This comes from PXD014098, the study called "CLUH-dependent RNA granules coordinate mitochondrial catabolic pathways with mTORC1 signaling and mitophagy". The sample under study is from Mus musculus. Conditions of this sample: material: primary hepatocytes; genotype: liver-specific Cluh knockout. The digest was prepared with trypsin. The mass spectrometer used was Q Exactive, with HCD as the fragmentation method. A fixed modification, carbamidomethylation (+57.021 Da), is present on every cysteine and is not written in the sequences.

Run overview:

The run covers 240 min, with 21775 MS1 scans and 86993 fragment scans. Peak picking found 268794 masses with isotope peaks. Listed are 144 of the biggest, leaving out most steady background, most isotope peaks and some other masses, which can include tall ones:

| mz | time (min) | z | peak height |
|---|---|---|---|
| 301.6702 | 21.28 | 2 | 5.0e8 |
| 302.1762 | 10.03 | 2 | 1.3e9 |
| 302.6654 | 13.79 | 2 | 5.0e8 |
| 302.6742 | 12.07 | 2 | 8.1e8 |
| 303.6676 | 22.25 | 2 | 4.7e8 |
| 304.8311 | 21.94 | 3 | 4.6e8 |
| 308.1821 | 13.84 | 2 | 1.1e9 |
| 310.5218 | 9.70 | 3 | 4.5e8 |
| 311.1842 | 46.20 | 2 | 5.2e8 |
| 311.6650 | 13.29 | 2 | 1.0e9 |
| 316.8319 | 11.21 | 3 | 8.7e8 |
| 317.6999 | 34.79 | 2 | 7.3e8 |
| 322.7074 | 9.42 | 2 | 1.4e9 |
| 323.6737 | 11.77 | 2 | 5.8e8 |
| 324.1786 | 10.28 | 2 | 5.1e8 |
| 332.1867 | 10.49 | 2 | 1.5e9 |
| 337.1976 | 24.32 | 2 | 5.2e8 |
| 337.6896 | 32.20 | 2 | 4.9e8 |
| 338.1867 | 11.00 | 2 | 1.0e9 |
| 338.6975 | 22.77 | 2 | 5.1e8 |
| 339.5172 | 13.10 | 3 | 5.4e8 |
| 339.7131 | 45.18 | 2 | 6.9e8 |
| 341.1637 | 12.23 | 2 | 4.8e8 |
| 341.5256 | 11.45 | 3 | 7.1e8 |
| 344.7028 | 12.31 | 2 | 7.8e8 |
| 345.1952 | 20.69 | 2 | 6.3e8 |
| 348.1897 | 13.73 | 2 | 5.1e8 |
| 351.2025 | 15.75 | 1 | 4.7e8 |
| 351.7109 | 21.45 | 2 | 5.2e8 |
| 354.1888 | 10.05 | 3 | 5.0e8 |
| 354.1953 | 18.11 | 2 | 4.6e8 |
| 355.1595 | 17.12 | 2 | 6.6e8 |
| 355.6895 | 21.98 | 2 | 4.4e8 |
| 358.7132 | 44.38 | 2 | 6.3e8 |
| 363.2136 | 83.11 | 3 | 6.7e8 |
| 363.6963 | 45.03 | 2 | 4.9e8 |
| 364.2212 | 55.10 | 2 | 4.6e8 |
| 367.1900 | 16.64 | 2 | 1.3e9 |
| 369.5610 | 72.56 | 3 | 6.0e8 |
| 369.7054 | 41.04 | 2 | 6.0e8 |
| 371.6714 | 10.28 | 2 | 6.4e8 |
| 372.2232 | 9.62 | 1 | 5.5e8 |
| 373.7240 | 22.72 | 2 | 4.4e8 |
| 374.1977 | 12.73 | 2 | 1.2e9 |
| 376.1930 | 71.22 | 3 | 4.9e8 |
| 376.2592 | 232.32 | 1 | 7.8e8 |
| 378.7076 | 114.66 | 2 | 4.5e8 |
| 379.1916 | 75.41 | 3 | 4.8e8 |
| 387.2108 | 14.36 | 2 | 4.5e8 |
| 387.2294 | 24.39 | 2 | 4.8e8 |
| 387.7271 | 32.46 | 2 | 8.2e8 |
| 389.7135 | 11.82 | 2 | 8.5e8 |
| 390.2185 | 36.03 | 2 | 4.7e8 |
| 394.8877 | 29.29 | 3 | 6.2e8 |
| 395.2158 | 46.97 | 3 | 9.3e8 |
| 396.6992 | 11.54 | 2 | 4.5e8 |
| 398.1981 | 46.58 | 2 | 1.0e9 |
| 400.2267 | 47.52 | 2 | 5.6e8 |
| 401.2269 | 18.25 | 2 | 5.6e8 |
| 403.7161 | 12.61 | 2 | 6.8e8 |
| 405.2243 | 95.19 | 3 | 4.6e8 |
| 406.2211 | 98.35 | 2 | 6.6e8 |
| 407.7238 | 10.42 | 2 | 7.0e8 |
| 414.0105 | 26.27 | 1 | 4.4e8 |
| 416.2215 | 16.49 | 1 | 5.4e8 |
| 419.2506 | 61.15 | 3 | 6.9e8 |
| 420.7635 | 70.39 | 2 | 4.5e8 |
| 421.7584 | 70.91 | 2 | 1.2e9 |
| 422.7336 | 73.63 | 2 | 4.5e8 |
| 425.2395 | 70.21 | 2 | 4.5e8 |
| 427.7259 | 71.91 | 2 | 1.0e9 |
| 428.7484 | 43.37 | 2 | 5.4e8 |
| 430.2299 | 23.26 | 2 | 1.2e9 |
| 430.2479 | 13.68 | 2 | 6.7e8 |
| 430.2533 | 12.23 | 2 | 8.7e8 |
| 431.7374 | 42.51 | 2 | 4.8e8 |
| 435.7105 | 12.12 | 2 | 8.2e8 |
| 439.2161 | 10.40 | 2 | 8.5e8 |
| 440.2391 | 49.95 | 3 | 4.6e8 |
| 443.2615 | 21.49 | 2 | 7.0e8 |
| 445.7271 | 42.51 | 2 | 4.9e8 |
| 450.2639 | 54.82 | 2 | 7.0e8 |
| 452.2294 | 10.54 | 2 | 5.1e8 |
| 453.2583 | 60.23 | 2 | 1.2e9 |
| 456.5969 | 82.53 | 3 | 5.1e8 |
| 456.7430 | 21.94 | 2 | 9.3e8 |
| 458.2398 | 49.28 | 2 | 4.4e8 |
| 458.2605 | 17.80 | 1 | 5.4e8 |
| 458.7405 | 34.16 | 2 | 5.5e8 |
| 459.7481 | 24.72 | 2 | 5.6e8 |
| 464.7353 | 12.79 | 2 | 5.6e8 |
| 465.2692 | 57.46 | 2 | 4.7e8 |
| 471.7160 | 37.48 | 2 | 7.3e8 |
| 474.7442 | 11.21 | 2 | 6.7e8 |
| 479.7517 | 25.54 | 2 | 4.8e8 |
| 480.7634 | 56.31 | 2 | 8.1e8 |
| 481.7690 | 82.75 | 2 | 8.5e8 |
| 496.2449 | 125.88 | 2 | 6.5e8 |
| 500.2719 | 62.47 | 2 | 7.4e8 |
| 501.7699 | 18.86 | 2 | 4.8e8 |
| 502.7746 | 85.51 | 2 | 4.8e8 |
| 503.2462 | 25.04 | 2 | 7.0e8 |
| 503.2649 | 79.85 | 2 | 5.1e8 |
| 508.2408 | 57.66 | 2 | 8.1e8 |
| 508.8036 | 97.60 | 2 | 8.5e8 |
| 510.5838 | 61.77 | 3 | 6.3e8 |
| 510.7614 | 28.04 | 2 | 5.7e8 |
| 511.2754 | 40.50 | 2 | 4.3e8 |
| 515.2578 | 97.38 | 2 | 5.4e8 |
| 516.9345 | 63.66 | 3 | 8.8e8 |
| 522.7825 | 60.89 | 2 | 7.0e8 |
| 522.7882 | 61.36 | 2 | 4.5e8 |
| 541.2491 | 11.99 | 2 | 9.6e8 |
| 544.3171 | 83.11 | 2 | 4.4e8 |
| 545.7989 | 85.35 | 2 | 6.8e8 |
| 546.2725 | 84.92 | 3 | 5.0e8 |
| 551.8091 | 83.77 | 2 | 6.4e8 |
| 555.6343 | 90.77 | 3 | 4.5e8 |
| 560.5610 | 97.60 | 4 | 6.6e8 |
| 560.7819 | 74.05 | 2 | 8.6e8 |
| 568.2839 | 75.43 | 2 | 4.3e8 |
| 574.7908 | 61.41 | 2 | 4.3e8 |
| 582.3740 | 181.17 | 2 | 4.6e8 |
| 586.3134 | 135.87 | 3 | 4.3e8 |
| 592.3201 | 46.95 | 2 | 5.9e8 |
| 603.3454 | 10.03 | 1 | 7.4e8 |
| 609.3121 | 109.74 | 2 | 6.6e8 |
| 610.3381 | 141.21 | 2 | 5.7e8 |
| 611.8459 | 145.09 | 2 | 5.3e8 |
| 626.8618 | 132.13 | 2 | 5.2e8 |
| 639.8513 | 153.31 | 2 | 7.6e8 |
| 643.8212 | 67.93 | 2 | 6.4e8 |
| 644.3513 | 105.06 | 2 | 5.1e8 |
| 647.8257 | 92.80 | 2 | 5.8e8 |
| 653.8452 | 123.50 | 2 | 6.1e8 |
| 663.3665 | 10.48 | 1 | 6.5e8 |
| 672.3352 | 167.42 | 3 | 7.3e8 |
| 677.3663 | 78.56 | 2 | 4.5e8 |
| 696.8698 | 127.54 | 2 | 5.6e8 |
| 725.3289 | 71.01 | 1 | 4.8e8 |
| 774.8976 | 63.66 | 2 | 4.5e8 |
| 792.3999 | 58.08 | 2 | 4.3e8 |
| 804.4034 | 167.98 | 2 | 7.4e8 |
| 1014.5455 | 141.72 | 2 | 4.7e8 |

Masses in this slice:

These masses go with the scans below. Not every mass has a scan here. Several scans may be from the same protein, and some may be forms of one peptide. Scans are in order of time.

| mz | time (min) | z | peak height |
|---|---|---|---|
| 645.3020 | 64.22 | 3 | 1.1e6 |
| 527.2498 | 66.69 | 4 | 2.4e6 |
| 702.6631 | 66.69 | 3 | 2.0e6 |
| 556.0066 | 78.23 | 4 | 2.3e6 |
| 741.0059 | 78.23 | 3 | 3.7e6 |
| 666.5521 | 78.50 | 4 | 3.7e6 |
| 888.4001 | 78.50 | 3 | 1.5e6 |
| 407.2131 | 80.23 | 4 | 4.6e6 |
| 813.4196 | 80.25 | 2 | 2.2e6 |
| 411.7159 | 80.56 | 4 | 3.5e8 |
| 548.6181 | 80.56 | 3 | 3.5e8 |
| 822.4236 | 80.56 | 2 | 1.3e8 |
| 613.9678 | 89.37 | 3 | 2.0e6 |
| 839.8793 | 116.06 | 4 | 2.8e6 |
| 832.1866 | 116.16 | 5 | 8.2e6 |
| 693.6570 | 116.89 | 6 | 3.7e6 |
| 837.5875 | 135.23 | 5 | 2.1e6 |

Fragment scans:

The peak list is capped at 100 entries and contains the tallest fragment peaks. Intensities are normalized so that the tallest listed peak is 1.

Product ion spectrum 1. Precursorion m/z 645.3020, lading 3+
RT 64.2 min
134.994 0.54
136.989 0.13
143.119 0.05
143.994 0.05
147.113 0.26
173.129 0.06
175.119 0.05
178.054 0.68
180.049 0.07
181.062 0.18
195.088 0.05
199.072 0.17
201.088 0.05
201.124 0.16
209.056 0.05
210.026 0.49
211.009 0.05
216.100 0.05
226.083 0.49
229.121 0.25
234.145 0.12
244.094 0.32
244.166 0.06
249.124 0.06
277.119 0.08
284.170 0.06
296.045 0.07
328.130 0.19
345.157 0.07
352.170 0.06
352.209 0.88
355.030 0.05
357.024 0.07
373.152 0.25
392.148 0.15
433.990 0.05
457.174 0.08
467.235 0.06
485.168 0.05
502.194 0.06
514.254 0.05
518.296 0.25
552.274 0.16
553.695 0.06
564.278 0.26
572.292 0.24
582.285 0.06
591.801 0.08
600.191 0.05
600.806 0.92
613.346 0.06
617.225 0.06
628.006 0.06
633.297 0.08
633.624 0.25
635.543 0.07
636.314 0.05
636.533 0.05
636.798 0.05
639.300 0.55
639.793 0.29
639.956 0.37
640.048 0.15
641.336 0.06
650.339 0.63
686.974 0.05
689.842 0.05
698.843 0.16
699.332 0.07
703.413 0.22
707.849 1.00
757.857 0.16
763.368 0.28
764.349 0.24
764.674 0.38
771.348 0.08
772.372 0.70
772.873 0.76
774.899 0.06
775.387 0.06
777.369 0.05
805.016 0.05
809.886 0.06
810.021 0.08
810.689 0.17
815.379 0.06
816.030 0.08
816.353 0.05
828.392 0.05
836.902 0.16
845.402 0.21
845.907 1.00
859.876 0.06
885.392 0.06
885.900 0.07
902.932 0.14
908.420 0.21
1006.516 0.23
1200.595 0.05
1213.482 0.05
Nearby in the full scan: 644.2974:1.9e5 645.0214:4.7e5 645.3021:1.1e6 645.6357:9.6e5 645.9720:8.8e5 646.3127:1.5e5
Peak assignments:
  147.113 y1
  234.145 y2
  703.413 y6
  352.209 y6^2
  1006.516 y9
  572.292 y10^2
  1200.595 y11
  600.806 y11^2
  650.339 y12^2
  707.849 y13^2
  772.372 y14^2
  845.907 y15^2
  902.932 y16^2
  244.094 b2
  591.801 y11-H2O^2
  641.336 y12-H2O^2
  698.843 y13-H2O^2
  699.332 y13-NH3^2
  763.368 y14-H2O^2
  836.902 y15-H2O^2
  226.083 b2-H2O
  373.152 b3-H2O
  502.194 b4-H2O
  617.225 b5-H2O
  1213.482 b11-H2O
  885.392 b16-H2O^2
  216.100 a2
  639.300 prec-H2O^3
  173.129 int. LS-CO
  195.088 int. GH
  201.124 int. LS
  249.124 int. FE-CO
  277.119 int. FE
  392.148 int. FED
  772.873 y14^2 M+1
  885.900 b16-H2O^2 M+1
Interpretation: ENFEDVGHSTDARELSK [99%]
Source protein: Cytochrome b5 (Cyb5a, P56395)

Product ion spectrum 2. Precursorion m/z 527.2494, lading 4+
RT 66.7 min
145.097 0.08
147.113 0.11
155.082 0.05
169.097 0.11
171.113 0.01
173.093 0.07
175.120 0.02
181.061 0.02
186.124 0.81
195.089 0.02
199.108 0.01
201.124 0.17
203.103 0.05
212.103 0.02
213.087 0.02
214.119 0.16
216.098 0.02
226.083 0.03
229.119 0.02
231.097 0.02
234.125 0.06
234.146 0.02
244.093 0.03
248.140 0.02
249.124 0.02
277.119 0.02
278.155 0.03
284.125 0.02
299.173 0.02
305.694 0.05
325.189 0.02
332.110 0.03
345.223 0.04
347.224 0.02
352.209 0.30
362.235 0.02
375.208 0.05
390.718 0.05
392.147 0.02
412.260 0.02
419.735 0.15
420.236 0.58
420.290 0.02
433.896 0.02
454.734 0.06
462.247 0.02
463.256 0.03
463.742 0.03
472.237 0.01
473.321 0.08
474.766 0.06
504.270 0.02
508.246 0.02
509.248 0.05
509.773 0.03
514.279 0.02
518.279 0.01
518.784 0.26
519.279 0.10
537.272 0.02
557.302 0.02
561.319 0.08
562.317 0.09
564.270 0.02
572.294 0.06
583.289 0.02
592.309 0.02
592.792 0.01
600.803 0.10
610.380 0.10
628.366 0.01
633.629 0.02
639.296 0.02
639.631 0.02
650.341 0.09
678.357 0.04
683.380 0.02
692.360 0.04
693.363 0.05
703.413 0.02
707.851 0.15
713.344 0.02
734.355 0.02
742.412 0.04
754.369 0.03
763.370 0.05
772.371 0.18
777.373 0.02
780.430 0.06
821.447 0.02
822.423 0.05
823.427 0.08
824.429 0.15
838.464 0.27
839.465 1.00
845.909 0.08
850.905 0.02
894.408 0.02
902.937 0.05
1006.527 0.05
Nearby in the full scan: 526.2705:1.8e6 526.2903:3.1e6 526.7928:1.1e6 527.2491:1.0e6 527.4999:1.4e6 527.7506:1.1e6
Compared with scan 1, this peptide measures about 172.08 Da heavier. Shared peaks include scan 1's y9, y10^2, y11^2, y12^2, y13^2, y14^2, y15^2 and y16^2.
Peak assignments:
  147.113 y1
  234.146 y2
  703.413 y6
  352.209 y6^2
  1006.527 y9
  572.294 y10^2
  600.803 y11^2
  650.341 y12^2
  433.896 y12^3
  707.851 y13^2
  472.237 y13^3
  772.371 y14^2
  845.909 y15^2
  564.270 y15^3
  902.937 y16^2
  173.093 b2
  763.370 y14-H2O^2
  894.408 y16-NH3^2
  155.082 b2-H2O
  284.125 b3-H2O
  145.097 a2
  392.147 int. FED
Interpretation: ATENFEDVGHSTDARELSK [99%]
Source protein: Cytochrome b5 (Cyb5a, P56395)

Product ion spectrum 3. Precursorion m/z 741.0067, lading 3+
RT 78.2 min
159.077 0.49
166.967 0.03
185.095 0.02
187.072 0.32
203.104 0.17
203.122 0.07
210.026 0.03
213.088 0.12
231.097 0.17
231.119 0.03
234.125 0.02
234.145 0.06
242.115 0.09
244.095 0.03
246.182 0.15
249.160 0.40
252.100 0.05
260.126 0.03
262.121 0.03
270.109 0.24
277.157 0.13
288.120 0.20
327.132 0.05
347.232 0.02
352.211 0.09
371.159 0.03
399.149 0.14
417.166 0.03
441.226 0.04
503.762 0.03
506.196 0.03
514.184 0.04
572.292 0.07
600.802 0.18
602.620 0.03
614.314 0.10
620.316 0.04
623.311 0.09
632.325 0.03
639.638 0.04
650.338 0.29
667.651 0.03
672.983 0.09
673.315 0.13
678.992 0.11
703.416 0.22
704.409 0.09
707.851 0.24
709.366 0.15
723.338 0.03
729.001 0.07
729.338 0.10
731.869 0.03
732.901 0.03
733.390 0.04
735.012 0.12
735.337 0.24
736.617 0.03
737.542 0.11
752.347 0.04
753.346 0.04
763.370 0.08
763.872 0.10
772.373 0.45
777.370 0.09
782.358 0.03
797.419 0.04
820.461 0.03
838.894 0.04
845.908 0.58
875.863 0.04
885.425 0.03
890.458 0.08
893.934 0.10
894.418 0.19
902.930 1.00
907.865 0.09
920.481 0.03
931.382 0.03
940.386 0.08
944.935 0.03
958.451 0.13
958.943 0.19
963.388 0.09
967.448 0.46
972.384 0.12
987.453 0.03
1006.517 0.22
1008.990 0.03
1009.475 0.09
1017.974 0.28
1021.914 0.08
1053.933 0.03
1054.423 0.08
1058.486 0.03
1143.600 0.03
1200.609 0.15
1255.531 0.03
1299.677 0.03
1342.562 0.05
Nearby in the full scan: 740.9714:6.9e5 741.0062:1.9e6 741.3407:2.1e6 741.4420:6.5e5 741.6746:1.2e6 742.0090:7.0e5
Relative to scan 2, this peptide measures about 115.03 Da heavier. The peaks in common include that scan's y9, y10^2, y11^2, y12^2, y13^2, y14^2, y15^2 and y16^2. Shifted by that mass: scan 2's b2 to 288.120 (b3 here).
Peak assignments:
  234.145 y2
  347.232 y3
  703.416 y6
  352.211 y6^2
  1006.517 y9
  503.762 y9^2
  572.292 y10^2
  1200.609 y11
  600.802 y11^2
  1299.677 y12
  650.338 y12^2
  707.851 y13^2
  772.373 y14^2
  845.908 y15^2
  902.930 y16^2
  967.448 y17^2
  1017.974 y18^2
  187.072 b2
  288.120 b3
  417.166 b4
  763.370 y14-H2O^2
  763.872 y14-NH3^2
  893.934 y16-H2O^2
  894.418 y16-NH3^2
  958.451 y17-H2O^2
  958.943 y17-NH3^2
  1009.475 y18-NH3^2
  270.109 b3-H2O
  399.149 b4-H2O
  514.184 b5-NH3
  159.077 a2
  260.126 a3
  735.012 prec-H2O^3
  735.337 prec-NH3^3
  203.104 int. TE-CO
  213.088 int. TE-H2O
  231.097 int. TE
  234.125 int. NF-CO
  244.095 int. EN
  262.121 int. NF
Interpretation: DATENFEDVGHSTDARELSK [99%]
Source protein: Cytochrome b5 (Cyb5a, P56395)

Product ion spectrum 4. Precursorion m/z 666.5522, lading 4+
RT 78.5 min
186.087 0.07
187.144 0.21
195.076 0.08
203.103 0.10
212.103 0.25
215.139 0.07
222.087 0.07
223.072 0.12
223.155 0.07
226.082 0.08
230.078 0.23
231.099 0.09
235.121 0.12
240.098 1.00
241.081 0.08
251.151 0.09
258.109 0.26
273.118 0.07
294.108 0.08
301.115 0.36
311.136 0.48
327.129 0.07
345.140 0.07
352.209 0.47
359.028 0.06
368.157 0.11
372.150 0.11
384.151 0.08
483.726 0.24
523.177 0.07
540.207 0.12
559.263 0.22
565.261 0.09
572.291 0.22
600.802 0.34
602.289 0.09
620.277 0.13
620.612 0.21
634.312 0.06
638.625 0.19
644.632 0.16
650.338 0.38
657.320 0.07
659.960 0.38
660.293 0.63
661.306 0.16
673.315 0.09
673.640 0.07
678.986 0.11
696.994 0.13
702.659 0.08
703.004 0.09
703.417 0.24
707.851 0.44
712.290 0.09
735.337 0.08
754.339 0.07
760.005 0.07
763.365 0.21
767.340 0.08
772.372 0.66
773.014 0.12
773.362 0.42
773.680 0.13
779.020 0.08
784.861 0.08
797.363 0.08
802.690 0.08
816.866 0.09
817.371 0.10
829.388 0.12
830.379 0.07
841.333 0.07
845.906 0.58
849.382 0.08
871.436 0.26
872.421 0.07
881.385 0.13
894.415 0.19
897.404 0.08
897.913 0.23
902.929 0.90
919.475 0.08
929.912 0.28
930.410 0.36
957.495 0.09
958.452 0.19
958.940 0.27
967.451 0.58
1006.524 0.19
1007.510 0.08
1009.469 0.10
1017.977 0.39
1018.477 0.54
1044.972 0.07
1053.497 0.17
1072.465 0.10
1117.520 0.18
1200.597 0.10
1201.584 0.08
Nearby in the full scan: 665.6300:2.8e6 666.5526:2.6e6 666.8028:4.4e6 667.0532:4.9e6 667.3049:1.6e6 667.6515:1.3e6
Relative to scan 3, the neutral mass is about 442.18 Da heavier. The peaks in common include that scan's y11^2, y12^2, y13^2, y14^2, y15^2, y16^2, y17^2 and y18^2.
Peak assignments:
  703.417 y6
  352.209 y6^2
  1006.524 y9
  572.291 y10^2
  1200.597 y11
  600.802 y11^2
  650.338 y12^2
  707.851 y13^2
  772.372 y14^2
  845.906 y15^2
  902.929 y16^2
  602.289 y16^3
  967.451 y17^2
  1017.977 y18^2
  678.986 y18^3
  1053.497 y19^2
  702.659 y19^3
  760.005 y21^3
  779.020 y22^3
  258.109 b2
  763.365 y14-H2O^2
  894.415 y16-NH3^2
  958.452 y17-H2O^2
  958.940 y17-NH3^2
  1009.469 y18-NH3^2
  1044.972 y19-NH3^2
  240.098 b2-H2O
  241.081 b2-NH3
  311.136 b3-H2O
  368.157 b4-H2O
  540.207 b6-H2O
  712.290 b8-H2O
  841.333 b9-H2O
  186.087 int. AGG
  203.103 int. TE-CO
  230.078 int. GGD
  231.099 int. TE
  301.115 int. AGGD
  327.129 int. TEN-H2O
  345.140 int. TEN
  1018.477 y18^2 M+1
Interpretation: EQAGGDATENFEDVGHSTDARELSK [99%]
Source protein: Cytochrome b5 (Cyb5a, P56395)

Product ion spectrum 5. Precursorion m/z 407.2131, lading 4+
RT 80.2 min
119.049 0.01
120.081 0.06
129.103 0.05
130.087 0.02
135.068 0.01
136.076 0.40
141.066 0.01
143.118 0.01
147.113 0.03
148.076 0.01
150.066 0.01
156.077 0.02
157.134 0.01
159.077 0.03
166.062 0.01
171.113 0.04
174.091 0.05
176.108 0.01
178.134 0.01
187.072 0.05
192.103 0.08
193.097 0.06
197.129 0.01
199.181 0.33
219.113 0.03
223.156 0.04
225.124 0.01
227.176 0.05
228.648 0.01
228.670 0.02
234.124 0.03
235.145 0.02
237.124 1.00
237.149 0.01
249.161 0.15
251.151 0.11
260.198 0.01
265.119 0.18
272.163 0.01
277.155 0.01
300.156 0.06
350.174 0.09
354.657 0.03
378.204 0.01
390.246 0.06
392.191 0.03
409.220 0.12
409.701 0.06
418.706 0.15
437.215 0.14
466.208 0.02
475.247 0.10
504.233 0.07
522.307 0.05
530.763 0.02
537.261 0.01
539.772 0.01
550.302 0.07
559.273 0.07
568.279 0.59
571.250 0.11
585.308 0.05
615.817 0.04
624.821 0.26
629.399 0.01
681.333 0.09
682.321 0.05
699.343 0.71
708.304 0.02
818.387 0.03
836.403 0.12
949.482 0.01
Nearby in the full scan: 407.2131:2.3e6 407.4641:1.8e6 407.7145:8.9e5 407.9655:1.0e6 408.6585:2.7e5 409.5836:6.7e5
Peak assignments:
  147.113 y1
  390.246 y3
  699.343 y6
  350.174 y6^2
  836.403 y7
  418.706 y7^2
  949.482 y8
  475.247 y8^2
  539.772 y9^2
  568.279 y10^2
  624.821 y11^2
  265.119 b2
  378.204 b3
  129.103 y1-H2O
  130.087 y1-NH3
  681.333 y6-H2O
  682.321 y6-NH3
  818.387 y7-H2O
  409.701 y7-H2O^2
  530.763 y9-H2O^2
  559.273 y10-H2O^2
  615.817 y11-H2O^2
  237.124 a2
  143.118 int. IG-CO
  159.077 int. GE-CO
  171.113 int. IG
  187.072 int. GE
  199.181 int. II-CO
  223.156 int. LH-CO
  227.176 int. II
  249.161 int. YI-CO
  251.151 int. LH
  277.155 int. YI
  300.156 int. IGE
  437.215 int. GELH
  466.208 int. PD(-18.01)DR
  136.076 imm(Y)
Interpretation: TYIIGELHPD(-18.01)DRSK [45%]; TYIIGELHPDD(-18.01)RSK [45%]
Source protein: Cytochrome b5 (Cyb5a, P56395)

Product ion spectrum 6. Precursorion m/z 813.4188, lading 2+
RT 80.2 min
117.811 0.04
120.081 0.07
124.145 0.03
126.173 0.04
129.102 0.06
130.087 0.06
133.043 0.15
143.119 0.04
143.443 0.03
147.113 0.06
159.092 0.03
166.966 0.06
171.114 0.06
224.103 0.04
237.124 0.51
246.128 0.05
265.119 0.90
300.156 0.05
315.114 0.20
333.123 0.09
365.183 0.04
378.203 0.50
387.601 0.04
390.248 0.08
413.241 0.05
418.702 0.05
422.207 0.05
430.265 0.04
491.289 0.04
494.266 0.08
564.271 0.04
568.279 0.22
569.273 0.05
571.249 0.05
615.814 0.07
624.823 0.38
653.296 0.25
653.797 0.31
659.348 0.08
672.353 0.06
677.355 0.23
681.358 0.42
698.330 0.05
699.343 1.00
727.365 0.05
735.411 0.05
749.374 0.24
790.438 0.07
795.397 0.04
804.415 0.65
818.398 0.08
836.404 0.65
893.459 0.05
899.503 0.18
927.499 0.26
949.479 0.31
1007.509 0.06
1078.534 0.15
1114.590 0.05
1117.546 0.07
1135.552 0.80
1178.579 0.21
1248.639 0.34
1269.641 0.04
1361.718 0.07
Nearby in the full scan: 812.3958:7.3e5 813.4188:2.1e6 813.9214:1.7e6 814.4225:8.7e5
Peak assignments:
  147.113 y1
  390.248 y3
  699.343 y6
  836.404 y7
  418.702 y7^2
  949.479 y8
  1078.534 y9
  1135.552 y10
  568.279 y10^2
  1248.639 y11
  624.823 y11^2
  1361.718 y12
  681.358 y12^2
  265.119 b2
  378.203 b3
  491.289 b4
  677.355 b6
  790.438 b7
  927.499 b8
  129.102 y1-H2O
  130.087 y1-NH3
  818.398 y7-H2O
  1117.546 y10-H2O
  615.814 y11-H2O^2
  672.353 y12-H2O^2
  659.348 b6-H2O
  237.124 a2
  899.503 a8
  804.415 prec-H2O^2
  143.119 int. IG-CO
  171.114 int. IG
  300.156 int. IGE
  413.241 int. IIGE
Interpretation: TYIIGELHPD(-18.01)DRSK [45%]; TYIIGELHPDD(-18.01)RSK [45%]
Source protein: Cytochrome b5 (Cyb5a, P56395)

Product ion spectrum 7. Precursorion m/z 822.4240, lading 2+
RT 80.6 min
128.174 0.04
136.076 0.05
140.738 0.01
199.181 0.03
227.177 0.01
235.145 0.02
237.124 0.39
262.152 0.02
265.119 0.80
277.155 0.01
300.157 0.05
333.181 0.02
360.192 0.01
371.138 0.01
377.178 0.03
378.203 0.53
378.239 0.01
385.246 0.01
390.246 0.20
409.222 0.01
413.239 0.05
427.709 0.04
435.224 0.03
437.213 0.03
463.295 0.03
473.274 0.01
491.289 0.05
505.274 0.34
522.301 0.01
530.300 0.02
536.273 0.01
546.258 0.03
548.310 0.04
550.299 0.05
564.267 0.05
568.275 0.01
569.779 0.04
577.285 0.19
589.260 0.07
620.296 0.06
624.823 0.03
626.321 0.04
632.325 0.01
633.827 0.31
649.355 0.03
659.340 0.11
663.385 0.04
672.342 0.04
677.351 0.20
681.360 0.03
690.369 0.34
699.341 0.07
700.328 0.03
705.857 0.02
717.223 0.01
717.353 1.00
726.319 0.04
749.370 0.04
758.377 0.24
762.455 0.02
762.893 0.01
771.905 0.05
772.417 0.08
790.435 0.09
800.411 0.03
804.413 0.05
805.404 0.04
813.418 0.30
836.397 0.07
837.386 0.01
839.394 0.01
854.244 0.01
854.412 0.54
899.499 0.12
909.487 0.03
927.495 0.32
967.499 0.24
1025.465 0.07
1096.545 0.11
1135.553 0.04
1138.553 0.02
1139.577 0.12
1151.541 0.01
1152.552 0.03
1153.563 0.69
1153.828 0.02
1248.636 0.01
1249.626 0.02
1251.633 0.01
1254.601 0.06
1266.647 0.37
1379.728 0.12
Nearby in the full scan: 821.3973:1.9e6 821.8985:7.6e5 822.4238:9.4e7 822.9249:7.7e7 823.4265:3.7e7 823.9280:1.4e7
Peak assignments:
  390.246 y3
  505.274 y4
  620.296 y5
  717.353 y6
  854.412 y7
  427.709 y7^2
  967.499 y8
  1096.545 y9
  1153.563 y10
  577.285 y10^2
  1266.647 y11
  633.827 y11^2
  1379.728 y12
  690.369 y12^2
  771.905 y13^2
  265.119 b2
  378.203 b3
  491.289 b4
  548.310 b5
  677.351 b6
  790.435 b7
  927.495 b8
  1139.577 b10
  1254.601 b11
  705.857 b12^2
  749.370 b13^2
  699.341 y6-H2O
  700.328 y6-NH3
  836.397 y7-H2O
  837.386 y7-NH3
  1135.553 y10-H2O
  568.275 y10-H2O^2
  1248.636 y11-H2O
  1249.626 y11-NH3
  624.823 y11-H2O^2
  681.360 y12-H2O^2
  762.893 y13-H2O^2
  360.192 b3-H2O
  473.274 b4-H2O
  530.300 b5-H2O
  659.340 b6-H2O
  909.487 b8-H2O
  237.124 a2
  463.295 a4
  649.355 a6
  899.499 a8
  813.418 prec-H2O^2
  199.181 int. II-CO
  227.177 int. II
  277.155 int. YI
  300.157 int. IGE
  413.239 int. IIGE
  437.213 int. GELH
  136.076 imm(Y)
Interpretation: TYIIGELHPDDRSK [99%]
Source protein: Cytochrome b5 (Cyb5a, P56395)

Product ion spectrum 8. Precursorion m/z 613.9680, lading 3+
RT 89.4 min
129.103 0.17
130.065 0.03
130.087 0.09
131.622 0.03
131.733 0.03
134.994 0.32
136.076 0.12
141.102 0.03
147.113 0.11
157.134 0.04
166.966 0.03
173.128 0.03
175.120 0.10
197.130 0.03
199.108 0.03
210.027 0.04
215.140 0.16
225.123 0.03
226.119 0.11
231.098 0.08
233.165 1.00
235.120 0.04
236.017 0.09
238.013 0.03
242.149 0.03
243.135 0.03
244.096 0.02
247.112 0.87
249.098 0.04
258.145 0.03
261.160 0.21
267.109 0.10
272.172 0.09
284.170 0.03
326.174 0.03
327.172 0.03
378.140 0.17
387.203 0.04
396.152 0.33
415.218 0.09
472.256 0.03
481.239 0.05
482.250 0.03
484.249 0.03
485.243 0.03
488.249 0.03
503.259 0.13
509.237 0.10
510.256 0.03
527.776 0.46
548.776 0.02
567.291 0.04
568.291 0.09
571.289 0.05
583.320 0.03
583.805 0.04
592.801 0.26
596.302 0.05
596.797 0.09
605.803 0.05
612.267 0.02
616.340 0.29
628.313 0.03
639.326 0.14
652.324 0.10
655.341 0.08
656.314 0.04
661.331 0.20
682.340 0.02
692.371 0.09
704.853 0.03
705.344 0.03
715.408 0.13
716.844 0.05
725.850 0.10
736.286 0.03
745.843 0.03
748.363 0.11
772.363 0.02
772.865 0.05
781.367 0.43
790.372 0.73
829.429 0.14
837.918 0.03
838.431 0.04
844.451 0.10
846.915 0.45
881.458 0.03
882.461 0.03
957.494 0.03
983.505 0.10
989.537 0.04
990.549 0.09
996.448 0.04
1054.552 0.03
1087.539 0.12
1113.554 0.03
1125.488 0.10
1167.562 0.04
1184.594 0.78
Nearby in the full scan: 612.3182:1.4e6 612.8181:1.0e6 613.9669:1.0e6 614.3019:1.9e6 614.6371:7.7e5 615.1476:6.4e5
Peak assignments:
  503.259 y4
  616.340 y5
  715.408 y6
  844.451 y7
  1087.539 y10
  1184.594 y11
  592.801 y11^2
  661.331 y12^2
  725.850 y13^2
  790.372 y14^2
  846.915 y15^2
  261.160 b2
  996.448 b9
  1125.488 b10
  485.243 y4-H2O
  1167.562 y11-NH3
  652.324 y12-H2O^2
  716.844 y13-H2O^2
  781.367 y14-H2O^2
  233.165 a2
  215.140 int. LE-CO
  225.123 int. LE-H2O
  235.120 int. HP
  243.135 int. LE
  244.096 int. GGE
  249.098 int. EH-H2O
  267.109 int. EH
  378.140 int. EEH-H2O
  396.152 int. EEH
  509.237 int. LEEH
Interpretation: FLEEHPGGEEVLREQA [99%]
Source protein: Cytochrome b5 (Cyb5a, P56395)

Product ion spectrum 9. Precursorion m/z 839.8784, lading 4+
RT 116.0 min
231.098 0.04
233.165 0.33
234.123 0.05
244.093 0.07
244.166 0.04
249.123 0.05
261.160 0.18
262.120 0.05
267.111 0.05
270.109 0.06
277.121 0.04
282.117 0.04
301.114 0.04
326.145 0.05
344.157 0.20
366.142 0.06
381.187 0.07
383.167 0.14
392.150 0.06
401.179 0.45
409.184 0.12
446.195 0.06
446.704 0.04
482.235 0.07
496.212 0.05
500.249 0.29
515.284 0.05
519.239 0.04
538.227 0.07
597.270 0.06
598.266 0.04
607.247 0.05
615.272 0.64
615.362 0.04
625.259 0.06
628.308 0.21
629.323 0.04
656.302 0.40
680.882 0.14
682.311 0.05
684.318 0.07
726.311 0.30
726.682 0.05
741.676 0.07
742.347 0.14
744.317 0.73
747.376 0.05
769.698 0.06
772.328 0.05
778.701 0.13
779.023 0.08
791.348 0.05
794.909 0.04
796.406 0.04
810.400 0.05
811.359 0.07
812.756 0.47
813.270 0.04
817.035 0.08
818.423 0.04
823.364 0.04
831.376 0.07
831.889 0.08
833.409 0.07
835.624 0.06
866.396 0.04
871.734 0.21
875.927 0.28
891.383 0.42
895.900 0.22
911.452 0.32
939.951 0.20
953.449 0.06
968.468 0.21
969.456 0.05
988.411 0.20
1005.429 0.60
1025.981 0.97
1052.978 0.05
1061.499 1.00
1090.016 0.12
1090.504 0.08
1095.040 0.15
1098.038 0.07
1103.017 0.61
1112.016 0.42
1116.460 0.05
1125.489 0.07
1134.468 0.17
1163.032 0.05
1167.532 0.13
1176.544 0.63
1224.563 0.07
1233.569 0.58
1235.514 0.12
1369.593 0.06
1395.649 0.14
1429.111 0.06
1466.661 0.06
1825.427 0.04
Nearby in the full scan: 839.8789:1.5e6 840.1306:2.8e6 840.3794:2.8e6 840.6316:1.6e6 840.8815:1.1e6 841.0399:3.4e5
Peak assignments:
  344.157 y3
  401.179 y4
  500.249 y5
  615.272 y6
  744.317 y7
  891.383 y8
  446.195 y8^2
  1005.429 y9
  1134.468 y10
  1235.514 y11
  261.160 b2
  519.239 b4
  656.302 b5
  1125.489 b10
  1224.563 b11
  747.376 b13^2
  875.927 b15^2
  911.452 b16^2
  939.951 b17^2
  968.468 b18^2
  1025.981 b19^2
  684.318 b19^3
  1061.499 b20^2
  1112.016 b21^2
  741.676 b21^3
  1176.544 b22^2
  1233.569 b23^2
  871.734 b24^3
  1429.111 b26^2
  326.145 y3-H2O
  383.167 y4-H2O
  482.235 y5-H2O
  597.270 y6-H2O
  726.311 y7-H2O
  988.411 y9-NH3
  1116.460 y10-H2O
  1052.978 b20-NH3^2
  1103.017 b21-H2O^2
  1167.532 b22-H2O^2
  233.165 a2
  628.308 a5
  835.624 prec-NH3^4
  231.098 int. TE
  234.123 int. NF-CO
  244.093 int. EN
  249.123 int. FE-CO
  262.120 int. NF
  267.111 int. EH
  277.121 int. FE
  301.114 int. AGGD
  381.187 int. VGHS
  409.184 int. DVGH
Interpretation: FLEEHPGGEEVLREQAGGDATENFEDVGHST [99%]
Source protein: Cytochrome b5 (Cyb5a, P56395)

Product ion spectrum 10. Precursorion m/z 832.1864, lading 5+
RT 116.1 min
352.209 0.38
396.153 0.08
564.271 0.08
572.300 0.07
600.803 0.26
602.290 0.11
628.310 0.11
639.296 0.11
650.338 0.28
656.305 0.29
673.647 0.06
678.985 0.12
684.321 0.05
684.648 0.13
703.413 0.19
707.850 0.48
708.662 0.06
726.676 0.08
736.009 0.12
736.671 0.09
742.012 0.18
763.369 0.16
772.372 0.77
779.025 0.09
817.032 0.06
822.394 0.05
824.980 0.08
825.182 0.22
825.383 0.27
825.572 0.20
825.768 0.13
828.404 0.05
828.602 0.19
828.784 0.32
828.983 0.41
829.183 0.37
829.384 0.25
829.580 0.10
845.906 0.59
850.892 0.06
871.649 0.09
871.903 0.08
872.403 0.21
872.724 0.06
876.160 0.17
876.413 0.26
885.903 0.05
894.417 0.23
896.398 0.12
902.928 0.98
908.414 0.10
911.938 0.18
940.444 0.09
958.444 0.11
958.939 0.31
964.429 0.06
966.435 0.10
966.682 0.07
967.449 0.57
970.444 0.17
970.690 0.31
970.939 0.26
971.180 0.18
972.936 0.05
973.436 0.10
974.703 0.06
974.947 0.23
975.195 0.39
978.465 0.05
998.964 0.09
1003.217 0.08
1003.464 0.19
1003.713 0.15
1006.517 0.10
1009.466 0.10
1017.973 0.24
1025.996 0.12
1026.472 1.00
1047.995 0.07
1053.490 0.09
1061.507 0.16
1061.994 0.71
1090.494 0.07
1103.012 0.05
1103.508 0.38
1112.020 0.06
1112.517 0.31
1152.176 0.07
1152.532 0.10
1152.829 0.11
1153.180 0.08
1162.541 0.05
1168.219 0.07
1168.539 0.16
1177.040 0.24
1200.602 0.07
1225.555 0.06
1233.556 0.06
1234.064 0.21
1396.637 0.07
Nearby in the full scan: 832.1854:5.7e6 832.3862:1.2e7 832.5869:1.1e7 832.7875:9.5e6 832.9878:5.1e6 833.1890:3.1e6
Peak assignments:
  703.413 y6
  352.209 y6^2
  1006.517 y9
  572.300 y10^2
  1200.602 y11
  600.803 y11^2
  650.338 y12^2
  707.850 y13^2
  772.372 y14^2
  845.906 y15^2
  564.271 y15^3
  902.928 y16^2
  602.290 y16^3
  967.449 y17^2
  1017.973 y18^2
  678.985 y18^3
  1053.490 y19^2
  779.025 y22^3
  978.465 y27^3
  656.305 b5
  876.413 b15^2
  911.938 b16^2
  940.444 b17^2
  1026.472 b19^2
  684.648 b19^3
  1061.994 b20^2
  1112.517 b21^2
  742.012 b21^3
  1177.040 b22^2
  1234.064 b23^2
  1152.176 b32^3
  763.369 y14-H2O^2
  894.417 y16-NH3^2
  958.444 y17-H2O^2
  958.939 y17-NH3^2
  1009.466 y18-NH3^2
  1103.508 b21-H2O^2
  1225.555 b23-NH3^2
  628.310 a5
  828.784 prec-NH3^5
  396.153 int. EEH
  828.983 prec-NH3^5 M+1
  829.183 prec-NH3^5 M+2
  829.384 prec-NH3^5 M+3
Interpretation: FLEEHPGGEEVLREQ(+0.98)AGGDATENFEDVGHSTDARELSK [40%]; something else [60%]
Source protein: Cytochrome b5 (Cyb5a, P56395), if the peptide is right

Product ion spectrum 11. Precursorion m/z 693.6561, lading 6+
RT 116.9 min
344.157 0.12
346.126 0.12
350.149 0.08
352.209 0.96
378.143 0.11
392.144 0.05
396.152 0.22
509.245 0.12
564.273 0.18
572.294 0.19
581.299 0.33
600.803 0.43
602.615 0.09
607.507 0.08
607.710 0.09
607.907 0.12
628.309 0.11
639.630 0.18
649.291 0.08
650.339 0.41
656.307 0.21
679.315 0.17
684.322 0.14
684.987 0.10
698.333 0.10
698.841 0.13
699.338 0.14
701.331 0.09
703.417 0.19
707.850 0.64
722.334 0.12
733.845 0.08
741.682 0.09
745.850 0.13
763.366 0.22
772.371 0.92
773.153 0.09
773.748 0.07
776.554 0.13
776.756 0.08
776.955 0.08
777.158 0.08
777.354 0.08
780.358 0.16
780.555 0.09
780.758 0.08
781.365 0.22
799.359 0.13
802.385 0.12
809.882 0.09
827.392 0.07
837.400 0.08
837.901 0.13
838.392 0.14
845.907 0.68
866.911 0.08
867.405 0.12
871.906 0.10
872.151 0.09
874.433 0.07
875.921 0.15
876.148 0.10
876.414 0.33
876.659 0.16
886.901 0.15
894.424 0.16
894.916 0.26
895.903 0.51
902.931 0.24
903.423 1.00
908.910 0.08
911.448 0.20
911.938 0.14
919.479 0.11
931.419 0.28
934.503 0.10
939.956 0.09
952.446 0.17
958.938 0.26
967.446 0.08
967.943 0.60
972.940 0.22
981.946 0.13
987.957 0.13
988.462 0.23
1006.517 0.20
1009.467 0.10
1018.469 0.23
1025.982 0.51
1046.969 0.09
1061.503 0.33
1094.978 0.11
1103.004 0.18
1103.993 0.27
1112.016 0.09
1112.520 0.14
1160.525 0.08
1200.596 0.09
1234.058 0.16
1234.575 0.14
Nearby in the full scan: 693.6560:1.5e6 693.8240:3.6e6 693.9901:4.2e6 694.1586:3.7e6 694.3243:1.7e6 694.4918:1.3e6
Compared with scan 9, the neutral mass is about 800.41 Da heavier. Recurring here: that scan's b15^2, b16^2, b17^2, b19^2, b19^3, b20^2, b21^2 and b21^3.
Peak assignments:
  703.417 y6
  352.209 y6^2
  919.479 y8
  1006.517 y9
  572.294 y10^2
  1200.596 y11
  600.803 y11^2
  650.339 y12^2
  707.850 y13^2
  772.371 y14^2
  845.907 y15^2
  564.273 y15^3
  903.423 y16^2
  602.615 y16^3
  967.943 y17^2
  1018.469 y18^2
  679.315 y18^3
  656.307 b5
  867.405 b8
  875.921 b15^2
  911.448 b16^2
  939.956 b17^2
  1025.982 b19^2
  684.322 b19^3
  1061.503 b20^2
  1112.016 b21^2
  741.682 b21^3
  1234.058 b23^2
  698.841 y13-H2O^2
  699.338 y13-NH3^2
  763.366 y14-H2O^2
  837.400 y15-NH3^2
  894.424 y16-H2O^2
  894.916 y16-NH3^2
  958.938 y17-H2O^2
  1009.467 y18-H2O^2
  866.911 b15-H2O^2
  902.931 b16-NH3^2
  1103.004 b21-H2O^2
  628.309 a5
  346.126 int. TEN(+0.98)
  378.143 int. EEH-H2O
  392.144 int. EN(+0.98)F
  396.152 int. EEH
  837.901 y15-NH3^2 M+1
  1112.520 b21^2 M+1
Interpretation: FLEEHPGGEEVLREQAGGDATEN(+0.98)FEDVGHSTDARELSK [90%]
Source protein: Cytochrome b5 (Cyb5a, P56395)

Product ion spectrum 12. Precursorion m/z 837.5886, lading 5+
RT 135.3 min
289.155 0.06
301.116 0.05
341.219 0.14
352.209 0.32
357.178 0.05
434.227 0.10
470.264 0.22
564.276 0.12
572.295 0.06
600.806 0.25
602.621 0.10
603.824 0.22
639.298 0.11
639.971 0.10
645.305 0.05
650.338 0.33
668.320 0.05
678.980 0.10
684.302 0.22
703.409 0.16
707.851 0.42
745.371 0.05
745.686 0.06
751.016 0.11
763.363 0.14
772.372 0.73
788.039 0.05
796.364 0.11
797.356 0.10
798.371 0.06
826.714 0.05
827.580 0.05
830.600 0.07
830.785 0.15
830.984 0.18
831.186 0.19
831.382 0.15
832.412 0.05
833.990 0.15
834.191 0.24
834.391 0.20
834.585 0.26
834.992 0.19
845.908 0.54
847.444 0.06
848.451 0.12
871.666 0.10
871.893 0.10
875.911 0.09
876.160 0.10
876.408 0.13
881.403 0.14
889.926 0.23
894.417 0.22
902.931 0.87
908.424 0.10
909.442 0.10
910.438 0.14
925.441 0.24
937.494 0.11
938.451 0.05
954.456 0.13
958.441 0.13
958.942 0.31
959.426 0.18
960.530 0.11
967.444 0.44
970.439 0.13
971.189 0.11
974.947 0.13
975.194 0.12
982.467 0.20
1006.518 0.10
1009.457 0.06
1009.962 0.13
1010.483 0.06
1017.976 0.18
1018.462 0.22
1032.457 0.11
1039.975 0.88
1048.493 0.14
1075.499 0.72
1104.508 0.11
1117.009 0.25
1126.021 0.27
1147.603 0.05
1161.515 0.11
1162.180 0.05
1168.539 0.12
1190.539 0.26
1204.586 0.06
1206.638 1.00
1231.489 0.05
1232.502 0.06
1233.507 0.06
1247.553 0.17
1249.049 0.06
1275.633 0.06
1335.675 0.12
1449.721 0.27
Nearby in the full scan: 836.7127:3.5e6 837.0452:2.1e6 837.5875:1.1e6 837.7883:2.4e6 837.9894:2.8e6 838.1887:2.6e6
Peak assignments:
  703.409 y6
  352.209 y6^2
  1006.518 y9
  572.295 y10^2
  600.806 y11^2
  650.338 y12^2
  707.851 y13^2
  772.372 y14^2
  845.908 y15^2
  564.276 y15^3
  902.931 y16^2
  967.444 y17^2
  645.305 y17^3
  1017.976 y18^2
  678.980 y18^3
  289.155 b2
  684.302 b5
  889.926 b15^2
  925.441 b16^2
  982.467 b18^2
  1039.975 b19^2
  1075.499 b20^2
  1126.021 b21^2
  751.016 b21^3
  1190.539 b22^2
  1247.553 b23^2
  763.363 y14-H2O^2
  894.417 y16-NH3^2
  958.441 y17-H2O^2
  958.942 y17-NH3^2
  1009.457 y18-NH3^2
  881.403 b15-NH3^2
  1117.009 b21-H2O^2
  833.990 prec-H2O^5
  834.191 prec-NH3^5
  301.116 int. AGGD
  834.391 prec-NH3^5 M+1
  834.585 prec-NH3^5 M+2
  1009.962 y18-NH3^2 M+1
Interpretation: (+27.99)-FLEEHPGGEEVLREQAGGDATENFEDVGHSTDARELSK [40%]; something else [60%]
Source protein: Cytochrome b5 (Cyb5a, P56395), if the peptide is right

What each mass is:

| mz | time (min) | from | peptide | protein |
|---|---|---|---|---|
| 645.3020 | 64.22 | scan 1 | ENFEDVGHSTDARELSK | Cyb5a |
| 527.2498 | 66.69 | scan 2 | ATENFEDVGHSTDARELSK | Cyb5a |
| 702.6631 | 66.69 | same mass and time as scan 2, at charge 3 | ATENFEDVGHSTDARELSK | Cyb5a |
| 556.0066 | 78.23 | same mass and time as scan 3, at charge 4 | DATENFEDVGHSTDARELSK | Cyb5a |
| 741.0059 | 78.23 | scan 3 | DATENFEDVGHSTDARELSK | Cyb5a |
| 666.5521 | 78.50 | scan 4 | EQAGGDATENFEDVGHSTDARELSK | Cyb5a |
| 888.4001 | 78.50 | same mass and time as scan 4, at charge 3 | EQAGGDATENFEDVGHSTDARELSK | Cyb5a |
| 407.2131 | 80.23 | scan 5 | TYIIGELHPD(-18.01)DRSK (site uncertain) | Cyb5a |
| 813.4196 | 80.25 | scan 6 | TYIIGELHPD(-18.01)DRSK (site uncertain) | Cyb5a |
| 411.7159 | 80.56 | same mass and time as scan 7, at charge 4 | TYIIGELHPDDRSK | Cyb5a |
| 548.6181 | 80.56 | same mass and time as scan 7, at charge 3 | TYIIGELHPDDRSK | Cyb5a |
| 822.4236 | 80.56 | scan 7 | TYIIGELHPDDRSK | Cyb5a |
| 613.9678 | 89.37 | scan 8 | FLEEHPGGEEVLREQA | Cyb5a |
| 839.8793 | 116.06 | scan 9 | FLEEHPGGEEVLREQAGGDATENFEDVGHST | Cyb5a |
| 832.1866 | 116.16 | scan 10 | FLEEHPGGEEVLREQ(+0.98)AGGDATENFEDVGHSTDARELSK (only a guess) | Cyb5a, if the peptide is right |
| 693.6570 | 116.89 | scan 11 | FLEEHPGGEEVLREQAGGDATEN(+0.98)FEDVGHSTDARELSK | Cyb5a |
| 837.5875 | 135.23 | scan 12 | (+27.99)-FLEEHPGGEEVLREQAGGDATENFEDVGHSTDARELSK (only a guess) | Cyb5a, if the peptide is right |

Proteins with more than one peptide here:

- Scans 1, 2, 3, 4, 5, 6, 7, 8, 9 and 11: 8 peptides of Cytochrome b5 (Cyb5a, P56395). These scans cover residues 40-91 of its 134 residues. Scans 10 and 12 may belong here too.